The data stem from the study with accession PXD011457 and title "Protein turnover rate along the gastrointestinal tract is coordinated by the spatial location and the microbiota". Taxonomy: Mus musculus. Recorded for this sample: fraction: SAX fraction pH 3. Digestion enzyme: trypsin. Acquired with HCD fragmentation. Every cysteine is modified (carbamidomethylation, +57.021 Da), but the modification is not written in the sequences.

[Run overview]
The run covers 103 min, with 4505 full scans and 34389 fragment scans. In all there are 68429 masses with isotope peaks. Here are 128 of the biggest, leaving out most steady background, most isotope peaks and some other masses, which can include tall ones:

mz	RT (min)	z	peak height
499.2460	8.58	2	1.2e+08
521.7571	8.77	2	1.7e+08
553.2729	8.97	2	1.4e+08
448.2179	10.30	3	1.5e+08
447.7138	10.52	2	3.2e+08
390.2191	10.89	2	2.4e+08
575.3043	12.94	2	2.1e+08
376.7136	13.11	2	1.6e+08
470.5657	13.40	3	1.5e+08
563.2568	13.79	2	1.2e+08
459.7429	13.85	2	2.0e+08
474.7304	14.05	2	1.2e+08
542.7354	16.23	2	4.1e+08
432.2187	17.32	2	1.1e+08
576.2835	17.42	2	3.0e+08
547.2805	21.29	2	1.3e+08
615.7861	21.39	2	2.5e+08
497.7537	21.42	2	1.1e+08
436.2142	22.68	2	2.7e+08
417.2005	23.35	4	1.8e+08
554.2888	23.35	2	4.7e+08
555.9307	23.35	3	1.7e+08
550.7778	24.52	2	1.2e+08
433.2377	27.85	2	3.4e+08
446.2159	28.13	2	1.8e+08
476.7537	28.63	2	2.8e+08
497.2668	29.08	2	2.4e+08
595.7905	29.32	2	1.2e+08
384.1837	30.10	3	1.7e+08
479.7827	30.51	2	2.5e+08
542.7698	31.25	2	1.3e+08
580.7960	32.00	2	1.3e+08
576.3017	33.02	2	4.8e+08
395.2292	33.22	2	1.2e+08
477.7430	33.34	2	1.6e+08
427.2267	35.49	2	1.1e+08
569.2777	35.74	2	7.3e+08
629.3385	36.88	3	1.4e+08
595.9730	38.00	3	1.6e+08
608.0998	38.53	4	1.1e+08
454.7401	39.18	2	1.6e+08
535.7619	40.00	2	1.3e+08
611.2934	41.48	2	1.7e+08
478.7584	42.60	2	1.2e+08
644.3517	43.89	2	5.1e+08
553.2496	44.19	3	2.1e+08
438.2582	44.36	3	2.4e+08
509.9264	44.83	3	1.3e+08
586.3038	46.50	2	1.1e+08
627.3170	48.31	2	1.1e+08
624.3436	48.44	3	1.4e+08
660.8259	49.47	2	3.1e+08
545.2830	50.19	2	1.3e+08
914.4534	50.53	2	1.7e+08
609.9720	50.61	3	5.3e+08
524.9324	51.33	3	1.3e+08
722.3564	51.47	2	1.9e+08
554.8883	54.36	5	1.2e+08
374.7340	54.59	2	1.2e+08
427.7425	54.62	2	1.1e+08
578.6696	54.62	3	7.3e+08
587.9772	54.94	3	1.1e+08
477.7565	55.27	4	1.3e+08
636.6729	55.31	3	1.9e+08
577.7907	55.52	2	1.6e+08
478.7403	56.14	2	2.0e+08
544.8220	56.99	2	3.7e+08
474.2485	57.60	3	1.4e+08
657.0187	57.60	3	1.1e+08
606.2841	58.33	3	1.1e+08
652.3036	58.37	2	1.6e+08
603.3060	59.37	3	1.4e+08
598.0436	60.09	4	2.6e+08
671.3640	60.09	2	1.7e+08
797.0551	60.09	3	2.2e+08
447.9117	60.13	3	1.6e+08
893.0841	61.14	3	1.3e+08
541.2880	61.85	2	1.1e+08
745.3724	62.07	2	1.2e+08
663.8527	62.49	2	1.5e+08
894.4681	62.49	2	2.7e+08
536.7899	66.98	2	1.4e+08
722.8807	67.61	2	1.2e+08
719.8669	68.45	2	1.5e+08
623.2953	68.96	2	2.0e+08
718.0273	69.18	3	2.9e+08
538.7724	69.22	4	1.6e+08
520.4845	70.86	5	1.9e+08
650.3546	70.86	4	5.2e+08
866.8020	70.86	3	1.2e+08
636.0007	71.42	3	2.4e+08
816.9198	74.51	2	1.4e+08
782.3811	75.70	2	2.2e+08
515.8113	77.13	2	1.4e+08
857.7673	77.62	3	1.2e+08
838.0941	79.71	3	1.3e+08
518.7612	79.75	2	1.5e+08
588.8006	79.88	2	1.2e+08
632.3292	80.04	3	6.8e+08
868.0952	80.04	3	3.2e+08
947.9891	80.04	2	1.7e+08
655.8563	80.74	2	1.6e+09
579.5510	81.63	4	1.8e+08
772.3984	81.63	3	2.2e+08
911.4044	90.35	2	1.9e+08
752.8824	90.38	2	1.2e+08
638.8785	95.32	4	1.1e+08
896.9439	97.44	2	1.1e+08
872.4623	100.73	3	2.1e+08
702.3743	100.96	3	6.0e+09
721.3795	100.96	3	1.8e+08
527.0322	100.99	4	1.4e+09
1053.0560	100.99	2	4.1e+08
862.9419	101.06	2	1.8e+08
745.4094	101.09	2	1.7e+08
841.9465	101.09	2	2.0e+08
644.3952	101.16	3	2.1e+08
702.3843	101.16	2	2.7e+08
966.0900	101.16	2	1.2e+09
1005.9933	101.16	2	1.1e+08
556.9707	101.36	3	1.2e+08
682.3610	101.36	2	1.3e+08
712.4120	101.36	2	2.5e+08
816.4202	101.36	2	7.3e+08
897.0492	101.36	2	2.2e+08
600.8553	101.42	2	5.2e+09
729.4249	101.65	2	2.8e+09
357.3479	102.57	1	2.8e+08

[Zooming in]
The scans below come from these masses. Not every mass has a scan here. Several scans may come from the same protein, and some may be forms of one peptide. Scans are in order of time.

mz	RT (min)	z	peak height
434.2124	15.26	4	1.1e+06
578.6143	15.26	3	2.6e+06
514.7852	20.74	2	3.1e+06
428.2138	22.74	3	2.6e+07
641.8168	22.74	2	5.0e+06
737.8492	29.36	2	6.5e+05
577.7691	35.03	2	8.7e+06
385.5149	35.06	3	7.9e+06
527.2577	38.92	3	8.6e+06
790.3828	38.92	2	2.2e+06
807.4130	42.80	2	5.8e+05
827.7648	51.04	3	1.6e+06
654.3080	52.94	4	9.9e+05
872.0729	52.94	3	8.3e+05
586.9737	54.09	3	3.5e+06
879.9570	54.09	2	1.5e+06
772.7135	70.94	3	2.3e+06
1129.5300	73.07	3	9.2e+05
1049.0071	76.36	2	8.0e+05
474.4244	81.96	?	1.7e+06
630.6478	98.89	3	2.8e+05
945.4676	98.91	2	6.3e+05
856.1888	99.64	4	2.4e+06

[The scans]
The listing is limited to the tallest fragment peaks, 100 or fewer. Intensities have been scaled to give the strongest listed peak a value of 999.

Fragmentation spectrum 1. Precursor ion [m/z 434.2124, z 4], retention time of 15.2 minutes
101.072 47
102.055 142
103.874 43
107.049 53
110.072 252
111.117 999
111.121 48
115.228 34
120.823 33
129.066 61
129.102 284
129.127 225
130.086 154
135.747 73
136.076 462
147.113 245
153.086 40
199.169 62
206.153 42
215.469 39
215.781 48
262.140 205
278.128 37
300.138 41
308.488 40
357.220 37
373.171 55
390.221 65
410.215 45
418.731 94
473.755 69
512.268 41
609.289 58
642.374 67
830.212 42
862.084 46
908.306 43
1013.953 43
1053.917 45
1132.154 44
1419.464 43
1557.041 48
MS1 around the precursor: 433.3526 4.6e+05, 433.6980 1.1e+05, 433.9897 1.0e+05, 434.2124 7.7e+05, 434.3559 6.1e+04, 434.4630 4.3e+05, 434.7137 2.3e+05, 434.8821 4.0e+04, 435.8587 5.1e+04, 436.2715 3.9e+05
Putative peptide: QMRIIHGAGYSEEDK
Confidence in the match: fairly high, 90%
Source protein: Guanine nucleotide-binding protein subunit alpha-11 (Gna11, P21278)
Fragment assignments: 136.076 = immonium Y, 129.102 = y1-H2O, 110.072 = immonium H, 147.113 = y1, 262.140 = y2, 130.086 = y1-NH3, 102.055 = immonium E, 418.731 = b7²⁺, 473.755 = b9-H2O²⁺, 642.374 = b5, 390.221 = b6²⁺, 373.171 = y3-H2O, 101.072 = a1, 410.215 = b7-NH3²⁺, 512.268 = b4-NH3

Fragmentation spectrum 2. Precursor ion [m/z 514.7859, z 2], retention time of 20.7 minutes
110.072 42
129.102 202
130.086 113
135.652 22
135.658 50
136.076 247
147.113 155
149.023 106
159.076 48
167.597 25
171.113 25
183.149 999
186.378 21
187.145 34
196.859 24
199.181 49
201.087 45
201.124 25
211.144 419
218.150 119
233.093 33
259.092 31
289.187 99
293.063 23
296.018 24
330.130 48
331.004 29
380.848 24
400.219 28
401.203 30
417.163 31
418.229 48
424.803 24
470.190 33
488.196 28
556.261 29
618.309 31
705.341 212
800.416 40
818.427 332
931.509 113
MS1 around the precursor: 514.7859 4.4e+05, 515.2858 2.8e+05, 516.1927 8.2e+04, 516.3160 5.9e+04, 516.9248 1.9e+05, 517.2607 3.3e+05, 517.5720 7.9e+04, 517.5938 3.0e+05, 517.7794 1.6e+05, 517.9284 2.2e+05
Putative peptide: PLLSAEEAAK
Confidence in the match: high, 99%
Source protein: Staphylococcal nuclease domain-containing protein 1 (Snd1, Q78PY7)
Fragment assignments: 183.149 = a2, 211.144 = b2, 818.427 = y8, 705.341 = y7, 129.102 = y1-H2O, 147.113 = y1, 218.150 = y2, 130.086 = y1-NH3, 931.509 = y9, 289.187 = y3, 159.076 = int SA, 418.229 = y4, 330.130 = int AEE, 201.087 = int AE, 800.416 = y8-H2O, 417.163 = int SAEE, 618.309 = y6, 259.092 = int EE, 401.203 = y4-NH3, 400.219 = y4-H2O, 201.124 = y2-NH3

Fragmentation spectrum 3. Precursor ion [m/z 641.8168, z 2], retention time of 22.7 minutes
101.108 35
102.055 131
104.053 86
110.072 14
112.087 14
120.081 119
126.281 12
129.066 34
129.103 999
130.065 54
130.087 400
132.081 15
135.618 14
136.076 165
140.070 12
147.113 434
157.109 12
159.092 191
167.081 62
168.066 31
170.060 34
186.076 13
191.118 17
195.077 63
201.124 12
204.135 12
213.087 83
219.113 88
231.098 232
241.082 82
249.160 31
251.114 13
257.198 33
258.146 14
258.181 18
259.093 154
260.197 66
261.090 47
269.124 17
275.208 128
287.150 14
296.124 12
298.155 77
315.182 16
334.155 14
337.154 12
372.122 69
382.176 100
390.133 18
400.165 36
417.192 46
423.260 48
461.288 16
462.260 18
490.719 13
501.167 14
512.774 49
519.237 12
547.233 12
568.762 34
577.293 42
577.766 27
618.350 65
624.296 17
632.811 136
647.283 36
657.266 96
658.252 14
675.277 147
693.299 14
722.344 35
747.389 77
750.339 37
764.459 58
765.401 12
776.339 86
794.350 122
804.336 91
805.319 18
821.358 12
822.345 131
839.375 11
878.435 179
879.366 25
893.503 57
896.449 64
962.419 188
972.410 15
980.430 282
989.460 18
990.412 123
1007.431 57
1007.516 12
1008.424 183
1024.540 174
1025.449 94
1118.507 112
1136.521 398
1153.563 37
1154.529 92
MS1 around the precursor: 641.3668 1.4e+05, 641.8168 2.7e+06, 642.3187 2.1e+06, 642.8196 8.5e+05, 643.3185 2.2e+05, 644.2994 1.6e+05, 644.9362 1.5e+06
Putative peptide: EEMERFWKK
Confidence in the match: high, 99%
Source protein: Succinate dehydrogenase cytochrome b560 subunit, mitochondrial (Sdhc, Q9CZB0)
Fragment assignments: 129.103 = y1-H2O, 147.113 = y1, 130.087 = y1-NH3, 1136.521 = b8, 980.430 = a7, 231.098 = a2, 159.092 = immonium W, 1008.424 = b7, 1024.540 = y7, 259.093 = b2, 675.277 = b5, 632.811 = precursor-H2O²⁺, 102.055 = a1, 822.345 = b6, 275.208 = y2, 990.412 = b7-H2O, 794.350 = a6, 120.081 = immonium F, 1118.507 = b8-H2O, 657.266 = b5-H2O, 804.336 = b6-H2O, 104.053 = immonium M, 241.082 = b2-H2O, 372.122 = b3-H2O, 618.350 = int RFWK, 764.459 = y5, 893.503 = y6, 512.774 = y7²⁺, 261.090 = int EM, 417.192 = int MER, 577.293 = y8²⁺, 647.283 = a5, 101.108 = immonium K, 568.762 = b8²⁺, 257.198 = y2-H2O, 258.181 = y2-NH3, 805.319 = b6-NH3, 390.133 = b3, 461.288 = y3, 315.182 = int WK, 501.167 = b4-H2O, 112.087 = immonium R-NH3, 658.252 = b5-NH3, 334.155 = int FW, 1007.516 = y7-NH3

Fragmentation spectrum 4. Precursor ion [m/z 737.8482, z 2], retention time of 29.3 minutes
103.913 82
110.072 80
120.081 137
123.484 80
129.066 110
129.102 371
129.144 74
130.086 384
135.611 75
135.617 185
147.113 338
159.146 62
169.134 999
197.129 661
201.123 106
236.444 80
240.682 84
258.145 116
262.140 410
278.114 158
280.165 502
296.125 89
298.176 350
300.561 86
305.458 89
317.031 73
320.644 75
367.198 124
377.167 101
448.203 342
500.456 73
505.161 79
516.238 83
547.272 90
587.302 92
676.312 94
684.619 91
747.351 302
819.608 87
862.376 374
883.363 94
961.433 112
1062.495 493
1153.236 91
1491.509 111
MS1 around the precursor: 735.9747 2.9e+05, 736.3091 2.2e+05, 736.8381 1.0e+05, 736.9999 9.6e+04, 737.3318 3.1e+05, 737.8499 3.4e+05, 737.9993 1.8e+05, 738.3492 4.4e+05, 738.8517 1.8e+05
Putative peptide: ESPVTVDAEVADDK
Confidence in the match: high, 99%
Source protein: TP53-binding protein 1 (Tp53bp1, P70399)
Fragment assignments: 280.165 = int PVT-H2O, 1062.495 = y10, 262.140 = y2, 130.086 = y1-NH3, 862.376 = y8, 129.102 = y1-H2O, 298.176 = int PVT, 448.203 = y4, 147.113 = y1, 747.351 = y7, 377.167 = y3, 676.312 = y6, 547.272 = y5, 296.125 = b3-H2O

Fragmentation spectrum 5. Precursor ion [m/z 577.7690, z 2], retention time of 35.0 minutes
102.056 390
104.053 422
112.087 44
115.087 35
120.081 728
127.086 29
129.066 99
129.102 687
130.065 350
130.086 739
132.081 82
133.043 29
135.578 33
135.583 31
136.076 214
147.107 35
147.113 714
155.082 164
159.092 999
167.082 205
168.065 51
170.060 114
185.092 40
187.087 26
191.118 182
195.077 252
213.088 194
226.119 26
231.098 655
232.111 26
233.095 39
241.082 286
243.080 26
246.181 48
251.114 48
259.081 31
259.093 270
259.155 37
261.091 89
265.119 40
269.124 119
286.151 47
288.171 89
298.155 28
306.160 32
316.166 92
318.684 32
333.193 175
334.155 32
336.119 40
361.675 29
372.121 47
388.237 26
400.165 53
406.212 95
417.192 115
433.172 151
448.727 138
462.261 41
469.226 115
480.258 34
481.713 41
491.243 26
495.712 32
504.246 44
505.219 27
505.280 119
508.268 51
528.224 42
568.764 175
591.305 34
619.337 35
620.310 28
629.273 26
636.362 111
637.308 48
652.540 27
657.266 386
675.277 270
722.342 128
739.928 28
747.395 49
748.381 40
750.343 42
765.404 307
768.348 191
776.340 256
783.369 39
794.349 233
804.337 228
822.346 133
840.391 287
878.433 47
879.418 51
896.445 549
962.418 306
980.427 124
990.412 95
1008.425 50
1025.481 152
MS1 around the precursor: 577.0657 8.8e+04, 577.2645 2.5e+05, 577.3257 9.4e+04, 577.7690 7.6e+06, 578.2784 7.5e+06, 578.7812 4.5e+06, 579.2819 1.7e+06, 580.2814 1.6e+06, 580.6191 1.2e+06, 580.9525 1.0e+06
Against scan 3, the neutral mass is about 128.10 Da lighter. The peaks in common include that scan's b2, b5, b6, b7 and y1. Shifted by that mass, divided by the ion's charge: that scan's y3 to 333.193 (y2 here), y5 to 636.362 (y4 here), y6 to 765.404 (y5 here), y7 to 896.445 (y6 here), y7²⁺ to 448.727 (y6²⁺ here).
Putative peptide: EEMERFWK
Confidence in the match: high, 99%
Source protein: Succinate dehydrogenase cytochrome b560 subunit, mitochondrial (Sdhc, Q9CZB0)
Fragment assignments: 159.092 = immonium W, 130.086 = y1-NH3, 120.081 = immonium F, 147.113 = y1, 129.102 = y1-H2O, 231.098 = a2, 896.445 = y6, 104.053 = immonium M, 102.056 = a1, 657.266 = b5-H2O, 765.404 = y5, 241.082 = b2-H2O, 259.093 = b2, 675.277 = b5, 794.349 = a6, 804.337 = b6-H2O, 333.193 = y2, 568.764 = precursor-H2O²⁺, 1025.481 = y7, 448.727 = y6²⁺, 822.346 = b6, 980.427 = a7, 417.192 = int MER, 636.362 = y4, 990.412 = b7-H2O, 316.166 = y2-NH3, 261.091 = int EM, 879.418 = y6-NH3, 1008.425 = b7, 747.395 = y5-H2O, 286.151 = int ER, 372.121 = b3-H2O, 878.433 = y6-H2O, 504.246 = y7-H2O²⁺, 112.087 = immonium R-NH3, 748.381 = y5-NH3, 233.095 = int EM-CO, 619.337 = y4-NH3, 480.258 = y3, 318.684 = y4²⁺, 495.712 = b7-H2O²⁺, 334.155 = int FW, 306.160 = int FW-CO, 243.080 = int EM-H2O
Apparently also in the isolation window: FAPGYDVCVK (2+, m/z 578.28): 246.181 = y2, 406.212 = y3, 505.280 = y4, 620.310 = y5, 750.343 = b7, 783.369 = y6, 840.391 = y7

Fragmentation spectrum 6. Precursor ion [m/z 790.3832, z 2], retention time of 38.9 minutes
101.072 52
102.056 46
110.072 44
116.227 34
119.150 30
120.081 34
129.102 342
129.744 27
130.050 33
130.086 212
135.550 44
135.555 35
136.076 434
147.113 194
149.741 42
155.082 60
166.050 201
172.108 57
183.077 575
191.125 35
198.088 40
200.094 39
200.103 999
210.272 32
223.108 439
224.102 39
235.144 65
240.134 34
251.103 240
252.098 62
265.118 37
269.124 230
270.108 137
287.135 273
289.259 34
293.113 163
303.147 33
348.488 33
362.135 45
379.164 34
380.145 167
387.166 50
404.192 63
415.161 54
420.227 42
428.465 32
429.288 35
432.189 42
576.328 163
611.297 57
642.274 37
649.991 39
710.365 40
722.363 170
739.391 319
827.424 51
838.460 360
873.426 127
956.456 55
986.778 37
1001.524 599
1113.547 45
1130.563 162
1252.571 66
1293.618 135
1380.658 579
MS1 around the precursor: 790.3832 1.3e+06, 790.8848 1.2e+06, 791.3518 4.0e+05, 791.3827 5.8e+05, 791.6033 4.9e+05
Putative peptide: AQSYEYVYRCIK
Confidence in the match: high, 99%
Source protein: Acetoacetyl-CoA synthetase (Aacs, Q9D2R0)
Fragment assignments: 200.103 = b2, 1001.524 = y7, 1380.658 = y10, 183.077 = b2-NH3, 223.108 = int SY-CO, 136.076 = immonium Y, 838.460 = y6, 129.102 = y1-H2O, 739.391 = y5, 287.135 = b3, 251.103 = int SY, 269.124 = b3-H2O, 130.086 = y1-NH3, 147.113 = y1, 722.363 = y5-NH3, 380.145 = int SYE, 293.113 = int YE, 576.328 = y4, 1130.563 = y8, 270.108 = b3-NH3, 1293.618 = y9, 172.108 = a2, 101.072 = immonium Q, 102.056 = immonium E, 362.135 = int SYE-H2O, 1113.547 = y8-NH3, 432.189 = b4-H2O, 420.227 = y3, 265.118 = int YE-CO, 379.164 = int QSY

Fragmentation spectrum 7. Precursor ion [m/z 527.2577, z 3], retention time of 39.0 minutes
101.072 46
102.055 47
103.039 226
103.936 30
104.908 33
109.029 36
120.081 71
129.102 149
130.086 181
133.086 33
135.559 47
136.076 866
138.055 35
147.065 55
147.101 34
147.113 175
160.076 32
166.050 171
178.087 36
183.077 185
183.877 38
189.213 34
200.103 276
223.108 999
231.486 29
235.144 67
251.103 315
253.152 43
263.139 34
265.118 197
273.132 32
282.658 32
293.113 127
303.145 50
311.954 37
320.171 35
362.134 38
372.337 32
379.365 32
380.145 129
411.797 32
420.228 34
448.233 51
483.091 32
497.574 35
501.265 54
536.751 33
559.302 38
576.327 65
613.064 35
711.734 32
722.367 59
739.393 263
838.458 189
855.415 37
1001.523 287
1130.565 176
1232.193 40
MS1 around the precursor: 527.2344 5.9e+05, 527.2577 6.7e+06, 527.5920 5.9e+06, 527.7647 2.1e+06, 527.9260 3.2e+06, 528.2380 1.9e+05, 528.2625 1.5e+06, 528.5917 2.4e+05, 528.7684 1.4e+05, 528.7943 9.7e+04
Same neutral mass as scan 6, at another charge and at about the same time. The peaks in common include scan 6's b2, y1, y3, y4, y5, y6, y7 and y8.
Putative peptide: AQSYEYVYRCIK
Confidence in the match: high, 99%
Source protein: Acetoacetyl-CoA synthetase (Aacs, Q9D2R0)
Fragment assignments: 223.108 = int SY-CO, 136.076 = immonium Y, 251.103 = int SY, 1001.523 = y7, 200.103 = b2, 739.393 = y5, 265.118 = int YE-CO, 838.458 = y6, 183.077 = b2-NH3, 130.086 = y1-NH3, 1130.565 = y8, 147.113 = y1, 129.102 = y1-H2O, 380.145 = int SYE, 293.113 = int YE, 235.144 = int YV-CO, 576.327 = y4, 722.367 = y5-NH3, 501.265 = y7²⁺, 102.055 = immonium E, 101.072 = immonium Q, 559.302 = y4-NH3, 362.134 = int SYE-H2O, 320.171 = int YR, 263.139 = int YV, 420.228 = y3

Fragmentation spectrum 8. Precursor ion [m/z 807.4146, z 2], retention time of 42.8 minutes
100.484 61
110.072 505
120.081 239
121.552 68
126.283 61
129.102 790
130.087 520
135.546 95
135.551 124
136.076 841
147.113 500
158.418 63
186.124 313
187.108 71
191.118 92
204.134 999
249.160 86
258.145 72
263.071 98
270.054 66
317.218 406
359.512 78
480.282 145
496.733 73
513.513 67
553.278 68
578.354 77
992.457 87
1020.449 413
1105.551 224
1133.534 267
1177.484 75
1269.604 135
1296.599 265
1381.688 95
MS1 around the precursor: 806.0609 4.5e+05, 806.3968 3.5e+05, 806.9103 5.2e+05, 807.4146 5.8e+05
Putative peptide: TPQGREYGMIYLGK at M+1
Confidence in the match: fairly high, 90%
Source protein: Staphylococcal nuclease domain-containing protein 1 (Snd1, Q78PY7)
Fragment assignments: 204.134 = y2, 136.076 = immonium Y, 129.102 = y1-H2O, 130.087 = y1-NH3, 147.113 = y1, 1020.449 = b9, 317.218 = y3, 186.124 = y2-H2O, 1133.534 = b10, 1296.599 = b11, 1105.551 = a10, 480.282 = y4, 992.457 = a9, 187.108 = y2-NH3

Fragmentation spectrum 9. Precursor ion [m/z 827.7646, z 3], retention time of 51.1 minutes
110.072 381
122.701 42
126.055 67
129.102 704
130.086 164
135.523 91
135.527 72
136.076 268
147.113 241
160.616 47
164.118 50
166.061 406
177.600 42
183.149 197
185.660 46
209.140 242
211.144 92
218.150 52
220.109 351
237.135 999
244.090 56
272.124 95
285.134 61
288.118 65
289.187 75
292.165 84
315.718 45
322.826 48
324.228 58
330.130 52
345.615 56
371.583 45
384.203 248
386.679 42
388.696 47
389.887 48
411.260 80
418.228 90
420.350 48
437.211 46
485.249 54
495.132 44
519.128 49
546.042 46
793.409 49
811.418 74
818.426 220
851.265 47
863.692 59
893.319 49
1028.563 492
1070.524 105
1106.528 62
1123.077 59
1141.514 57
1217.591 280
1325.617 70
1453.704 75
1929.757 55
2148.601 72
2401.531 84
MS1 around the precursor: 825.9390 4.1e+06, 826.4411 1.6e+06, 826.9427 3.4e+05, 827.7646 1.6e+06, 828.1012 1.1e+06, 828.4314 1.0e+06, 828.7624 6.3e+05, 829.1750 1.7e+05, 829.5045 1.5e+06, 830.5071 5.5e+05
Compared with scan 2, the neutral mass is about 1452.71 Da heavier. The peaks in common include that scan's y1, y2, y3, y4 and y8.
Putative peptide: VHFTAERSAYYKPLLSAEEAAK
Confidence in the match: fairly high, 90%
Source protein: Staphylococcal nuclease domain-containing protein 1 (Snd1, Q78PY7)
Fragment assignments: 237.135 = b2, 129.102 = y1-H2O, 1028.563 = y10, 110.072 = immonium H, 136.076 = immonium Y, 384.203 = b3, 209.140 = a2, 147.113 = y1, 818.426 = y8, 183.149 = int PL-CO, 130.086 = y1-NH3, 272.124 = int EAA, 211.144 = int PL, 418.228 = y4, 292.165 = int YK, 411.260 = int PLLS, 1453.704 = b12, 289.187 = y3, 1325.617 = b11, 288.118 = int SAE, 285.134 = int HF, 1123.077 = y20²⁺, 324.228 = int PLL, 485.249 = b4, 218.150 = y2, 330.130 = int AEE

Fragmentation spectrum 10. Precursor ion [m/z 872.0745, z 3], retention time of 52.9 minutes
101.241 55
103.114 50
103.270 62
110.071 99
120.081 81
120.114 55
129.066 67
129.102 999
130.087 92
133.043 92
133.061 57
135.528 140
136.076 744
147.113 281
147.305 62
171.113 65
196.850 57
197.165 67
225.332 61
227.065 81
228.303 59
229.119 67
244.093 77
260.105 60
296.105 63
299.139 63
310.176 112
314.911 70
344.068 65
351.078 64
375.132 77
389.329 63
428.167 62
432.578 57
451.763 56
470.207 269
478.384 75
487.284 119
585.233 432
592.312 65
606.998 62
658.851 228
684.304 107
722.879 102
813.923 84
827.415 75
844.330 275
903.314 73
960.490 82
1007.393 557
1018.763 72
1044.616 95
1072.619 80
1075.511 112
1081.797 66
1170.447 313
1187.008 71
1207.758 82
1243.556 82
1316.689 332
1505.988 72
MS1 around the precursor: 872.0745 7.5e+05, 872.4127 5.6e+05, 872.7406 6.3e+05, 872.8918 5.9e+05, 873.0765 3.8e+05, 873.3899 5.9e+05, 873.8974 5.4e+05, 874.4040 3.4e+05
Putative peptide: KLAGQRFTAVEDQYYCVDCYK
Confidence in the match: high, 99%
Source protein: Four and a half LIM domains protein 1 (Fhl1, P97447)
Fragment assignments: 129.102 = y1-H2O, 136.076 = immonium Y, 1007.393 = y7, 585.233 = y4, 1316.689 = b12, 1170.447 = y8, 147.113 = y1, 844.330 = y6, 470.207 = y3, 658.851 = b12²⁺, 487.284 = b9²⁺, 310.176 = y2, 684.304 = y5, 722.879 = b13²⁺, 130.087 = y1-NH3, 133.043 = immonium C(cam), 1243.556 = y20²⁺, 120.081 = immonium F, 1072.619 = b10, 244.093 = int DQ, 375.132 = int CVD, 1187.008 = y19²⁺, 229.119 = int VE, 129.066 = int AG, 171.113 = int AV, 260.105 = int CV, 451.763 = b8²⁺

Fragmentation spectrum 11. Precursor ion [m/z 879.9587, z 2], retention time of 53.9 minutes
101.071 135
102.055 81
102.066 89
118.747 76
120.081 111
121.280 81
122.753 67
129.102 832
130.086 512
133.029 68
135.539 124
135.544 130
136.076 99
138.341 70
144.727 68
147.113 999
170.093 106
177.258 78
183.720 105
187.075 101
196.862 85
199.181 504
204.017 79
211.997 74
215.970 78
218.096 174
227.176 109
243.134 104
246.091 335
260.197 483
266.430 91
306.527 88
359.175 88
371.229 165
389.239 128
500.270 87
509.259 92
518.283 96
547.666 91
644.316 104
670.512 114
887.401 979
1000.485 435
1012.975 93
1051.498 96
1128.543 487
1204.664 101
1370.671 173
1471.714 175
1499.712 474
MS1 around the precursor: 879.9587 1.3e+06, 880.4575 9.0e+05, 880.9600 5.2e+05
Putative peptide: NMIREQDLQLEELK
Confidence in the match: high, 99%
Source protein: General vesicular transport factor p115 (Uso1, Q9Z1Z0)
Fragment assignments: 147.113 = y1, 887.401 = b7, 129.102 = y1-H2O, 130.086 = y1-NH3, 1128.543 = b9, 260.197 = y2, 1499.712 = b12, 1000.485 = b8, 246.091 = b2, 1471.714 = a12, 218.096 = a2, 1370.671 = b11, 371.229 = y3-H2O, 101.071 = immonium Q, 389.239 = y3, 644.316 = b5, 243.134 = int LE, 518.283 = y4, 359.175 = b3, 500.270 = y4-H2O, 102.055 = immonium E

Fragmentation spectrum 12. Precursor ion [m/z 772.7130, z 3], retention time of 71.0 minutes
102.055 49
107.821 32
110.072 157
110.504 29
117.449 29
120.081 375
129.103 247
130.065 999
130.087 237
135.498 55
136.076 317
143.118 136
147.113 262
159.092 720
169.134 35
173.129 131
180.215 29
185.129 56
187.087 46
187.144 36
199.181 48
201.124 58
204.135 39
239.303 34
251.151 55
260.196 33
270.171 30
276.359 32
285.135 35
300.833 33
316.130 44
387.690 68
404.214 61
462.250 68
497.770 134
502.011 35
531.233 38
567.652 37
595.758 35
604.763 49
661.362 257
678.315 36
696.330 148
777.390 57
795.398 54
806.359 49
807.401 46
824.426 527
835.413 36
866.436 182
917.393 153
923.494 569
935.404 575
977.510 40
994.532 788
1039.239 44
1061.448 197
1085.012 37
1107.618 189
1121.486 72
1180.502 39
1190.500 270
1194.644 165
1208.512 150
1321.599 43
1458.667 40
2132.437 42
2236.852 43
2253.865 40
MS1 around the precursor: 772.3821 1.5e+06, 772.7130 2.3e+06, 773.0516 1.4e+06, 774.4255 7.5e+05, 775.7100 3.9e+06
Putative peptide: EGFARCVDWSIAVYTRGAEK at M+1
Confidence in the match: fairly high, 90%
Source protein: Staphylococcal nuclease domain-containing protein 1 (Snd1, Q78PY7)
Fragment assignments: 994.532 = y9, 159.092 = immonium W, 935.404 = b8, 923.494 = y8, 824.426 = y7, 120.081 = immonium F, 136.076 = immonium Y, 1190.500 = b10-H2O, 147.113 = y1, 661.362 = y6, 129.103 = y1-H2O, 130.087 = y1-NH3, 1107.618 = y10, 1194.644 = y11, 917.393 = b8-H2O, 1208.512 = b10, 497.770 = y9²⁺, 173.129 = int SI-CO, 1121.486 = b9, 462.250 = y8²⁺, 404.214 = y4, 201.124 = int SI, 185.129 = int IA, 604.763 = b10²⁺, 102.055 = a1, 807.401 = y7-NH3, 316.130 = b3-H2O, 1321.599 = b11, 977.510 = y9-NH3, 531.233 = int RCVD, 1085.012 = b19²⁺, 595.758 = b10-H2O²⁺

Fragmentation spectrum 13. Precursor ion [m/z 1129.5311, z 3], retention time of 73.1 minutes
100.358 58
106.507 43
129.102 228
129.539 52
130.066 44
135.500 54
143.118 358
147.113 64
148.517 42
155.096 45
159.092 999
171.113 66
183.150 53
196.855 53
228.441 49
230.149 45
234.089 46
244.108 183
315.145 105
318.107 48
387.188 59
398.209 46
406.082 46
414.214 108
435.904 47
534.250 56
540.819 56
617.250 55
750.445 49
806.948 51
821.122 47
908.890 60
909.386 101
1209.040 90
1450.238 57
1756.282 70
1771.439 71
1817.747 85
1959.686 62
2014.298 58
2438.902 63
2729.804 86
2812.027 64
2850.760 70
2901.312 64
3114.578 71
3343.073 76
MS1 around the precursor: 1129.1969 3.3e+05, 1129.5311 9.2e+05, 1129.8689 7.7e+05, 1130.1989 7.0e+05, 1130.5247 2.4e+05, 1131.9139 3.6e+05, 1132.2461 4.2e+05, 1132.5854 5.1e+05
Putative peptide: AVWGASGELVCTKPIPCQPTHFWNDENGSK at M+1
Confidence in the match: very low, 35%
Lower-ranked matches: AVWGASGELVCTKPIPCQPTHFWN[+0.9840]DENGSK - very low, 15%
The 1 Da shift has two readings: isotope or deamidation.
Source protein: Acetoacetyl-CoA synthetase (Aacs, Q9D2R0), if the peptide is right
Fragment assignments for the first candidate: 159.092 = immonium W, 143.118 = a2, 129.102 = y1-H2O, 244.108 = int WG, 414.214 = b4, 315.145 = int WGA, 909.386 = y15²⁺+i, 171.113 = b2, 2901.312 = y25, 147.113 = y1, 908.890 = y15²⁺, 387.188 = int SGEL, 534.250 = y5, 230.149 = int TK

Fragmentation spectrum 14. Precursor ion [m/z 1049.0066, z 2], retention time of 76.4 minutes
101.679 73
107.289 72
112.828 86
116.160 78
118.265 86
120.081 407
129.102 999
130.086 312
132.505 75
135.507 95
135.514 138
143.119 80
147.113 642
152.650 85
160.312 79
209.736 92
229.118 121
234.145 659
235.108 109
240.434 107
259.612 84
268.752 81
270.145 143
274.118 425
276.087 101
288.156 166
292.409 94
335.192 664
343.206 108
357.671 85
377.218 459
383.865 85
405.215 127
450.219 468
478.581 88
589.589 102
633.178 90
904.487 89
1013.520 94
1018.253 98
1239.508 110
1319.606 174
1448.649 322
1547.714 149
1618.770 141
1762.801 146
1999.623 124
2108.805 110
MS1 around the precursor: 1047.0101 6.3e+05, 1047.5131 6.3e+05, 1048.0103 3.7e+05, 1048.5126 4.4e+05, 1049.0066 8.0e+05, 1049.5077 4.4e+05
Putative peptide: FSGIVYSRMYDEVVDTSK at M+1
Confidence in the match: high, 99%
Source protein: Acetoacetyl-CoA synthetase (Aacs, Q9D2R0)
Fragment assignments: 129.102 = y1-H2O, 335.192 = y3, 234.145 = y2, 147.113 = y1, 450.219 = y4, 377.218 = a4, 274.118 = b3-H2O, 120.081 = immonium F, 1448.649 = b12, 130.086 = y1-NH3, 1319.606 = b11, 1547.714 = b13, 405.215 = b4, 229.118 = int EV, 235.108 = b2

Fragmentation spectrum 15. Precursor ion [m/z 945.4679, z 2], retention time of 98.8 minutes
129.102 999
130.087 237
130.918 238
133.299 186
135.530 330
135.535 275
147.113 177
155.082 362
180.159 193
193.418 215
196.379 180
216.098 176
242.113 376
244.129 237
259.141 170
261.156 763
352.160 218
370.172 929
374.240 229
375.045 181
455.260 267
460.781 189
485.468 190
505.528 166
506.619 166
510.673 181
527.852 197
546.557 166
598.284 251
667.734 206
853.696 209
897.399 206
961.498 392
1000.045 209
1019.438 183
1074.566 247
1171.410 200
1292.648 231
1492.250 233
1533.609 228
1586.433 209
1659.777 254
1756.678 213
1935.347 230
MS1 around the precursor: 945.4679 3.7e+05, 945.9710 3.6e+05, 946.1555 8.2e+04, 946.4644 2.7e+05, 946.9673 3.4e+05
Putative peptide: PGSQLDSMLGSLQSDLNK
Confidence in the match: high, 99%
Source protein: Paxillin (Pxn, Q8VI36)
Fragment assignments: 129.102 = y1-H2O, 370.172 = b4, 261.156 = y2, 961.498 = y9, 242.113 = b3, 155.082 = b2, 598.284 = b6, 130.087 = y1-NH3, 244.129 = y2-NH3, 1292.648 = y12, 374.240 = y3, 352.160 = b4-H2O, 147.113 = y1

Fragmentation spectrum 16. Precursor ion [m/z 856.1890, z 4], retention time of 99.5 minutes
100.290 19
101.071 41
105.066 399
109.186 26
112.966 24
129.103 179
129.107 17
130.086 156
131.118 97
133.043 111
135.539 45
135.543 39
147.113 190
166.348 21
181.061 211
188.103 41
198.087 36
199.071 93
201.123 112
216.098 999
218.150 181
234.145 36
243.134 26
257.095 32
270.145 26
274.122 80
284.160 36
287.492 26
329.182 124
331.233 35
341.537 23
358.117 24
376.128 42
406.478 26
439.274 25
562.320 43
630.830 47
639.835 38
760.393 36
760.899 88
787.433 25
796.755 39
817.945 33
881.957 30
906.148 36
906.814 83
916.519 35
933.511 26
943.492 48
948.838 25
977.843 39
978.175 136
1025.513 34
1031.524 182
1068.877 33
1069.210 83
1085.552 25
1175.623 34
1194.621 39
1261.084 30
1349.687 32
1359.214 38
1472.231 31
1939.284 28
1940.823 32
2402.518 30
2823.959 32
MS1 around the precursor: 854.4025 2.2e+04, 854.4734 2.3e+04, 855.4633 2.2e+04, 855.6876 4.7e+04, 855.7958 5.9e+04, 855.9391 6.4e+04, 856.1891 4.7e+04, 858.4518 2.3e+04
Putative peptide: SQLCSQSLEITRLQTENCELLQRAETLAK at M+2
Confidence in the match: medium, 65%
Lower-ranked matches: SQLCSQSLEITRLQTEN[+0.9840]CELLQRAETLAK at M+1 - very low, 20%; SQLCSQSLEITRLQ[+0.9840]TENCELLQRAETLAK at M+1 - very low, 5%
The 1 Da shift has two readings: isotope or deamidation.
Source protein: General vesicular transport factor p115 (Uso1, Q9Z1Z0)
Fragment assignments for the first candidate: 216.098 = b2, 147.113 = y1, 218.150 = y2, 129.103 = y1-H2O, 130.086 = y1-NH3, 978.175 = y25³⁺+i, 329.182 = b3, 201.123 = y2-NH3, 133.043 = immonium C(cam), 199.071 = b2-NH3, 1069.210 = y27³⁺+i, 274.122 = int LC, 376.128 = int CSQ, 101.071 = immonium Q, 188.103 = a2, 977.843 = y25³⁺, 906.148 = y23³⁺, 198.087 = b2-H2O, 916.519 = y8, 331.233 = y3, 1068.877 = y27³⁺, 243.134 = int LE, 948.838 = y24³⁺, 358.117 = int CSQ-H2O

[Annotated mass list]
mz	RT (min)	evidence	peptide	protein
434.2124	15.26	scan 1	QMRIIHGAGYSEEDK	Gna11
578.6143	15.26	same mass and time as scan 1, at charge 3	QMRIIHGAGYSEEDK	Gna11
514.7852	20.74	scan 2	PLLSAEEAAK	Snd1
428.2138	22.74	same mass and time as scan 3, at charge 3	EEMERFWKK	Sdhc
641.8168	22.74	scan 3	EEMERFWKK	Sdhc
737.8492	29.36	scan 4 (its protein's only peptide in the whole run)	ESPVTVDAEVADDK	Tp53bp1 (rests on one peptide)
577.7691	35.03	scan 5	EEMERFWK	Sdhc
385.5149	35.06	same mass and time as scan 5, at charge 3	EEMERFWK	Sdhc
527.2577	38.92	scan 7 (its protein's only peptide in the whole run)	AQSYEYVYRCIK	Aacs (rests on one peptide)
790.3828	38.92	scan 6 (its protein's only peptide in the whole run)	AQSYEYVYRCIK	Aacs (rests on one peptide)
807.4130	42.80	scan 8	TPQGREYGMIYLGK at M+1	Snd1
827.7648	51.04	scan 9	VHFTAERSAYYKPLLSAEEAAK	Snd1
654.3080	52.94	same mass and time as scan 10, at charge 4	KLAGQRFTAVEDQYYCVDCYK	Fhl1
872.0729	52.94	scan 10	KLAGQRFTAVEDQYYCVDCYK	Fhl1
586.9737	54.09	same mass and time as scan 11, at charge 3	NMIREQDLQLEELK	Uso1
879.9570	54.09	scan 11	NMIREQDLQLEELK	Uso1
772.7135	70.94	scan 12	EGFARCVDWSIAVYTRGAEK at M+1	Snd1
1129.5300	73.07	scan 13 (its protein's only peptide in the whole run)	AVWGASGELVCTKPIPCQPTHFWNDENGSK at M+1 (only a guess)	Aacs, if the peptide is right (rests on one peptide)
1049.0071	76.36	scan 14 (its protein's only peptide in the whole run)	FSGIVYSRMYDEVVDTSK at M+1	Aacs (rests on one peptide)
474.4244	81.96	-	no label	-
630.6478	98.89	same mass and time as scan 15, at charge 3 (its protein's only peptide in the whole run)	PGSQLDSMLGSLQSDLNK	Pxn (rests on one peptide)
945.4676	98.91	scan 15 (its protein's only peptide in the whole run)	PGSQLDSMLGSLQSDLNK	Pxn (rests on one peptide)
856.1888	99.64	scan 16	SQLCSQSLEITRLQTENCELLQRAETLAK at M+2 (uncertain)	Uso1

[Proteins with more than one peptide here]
- Scans 2, 8, 9 and 12: 4 peptides of Staphylococcal nuclease domain-containing protein 1 (Snd1, Q78PY7). These scans cover residues 103-116, 291-310 and 630-651 of its 910 residues.
- Scans 3 and 5: 2 peptides of Succinate dehydrogenase cytochrome b560 subunit, mitochondrial (Sdhc, Q9CZB0). These scans cover residues 36-44 of its 169 residues.
- Scans 6, 7 and 14: 2 peptides of Acetoacetyl-CoA synthetase (Aacs, Q9D2R0). These scans cover residues 68-85 and 416-427 of its 672 residues. Scan 13 may belong here too.
- Scans 11 and 16: 2 peptides of General vesicular transport factor p115 (Uso1, Q9Z1Z0). These scans cover residues 657-670 and 799-827 of its 959 residues.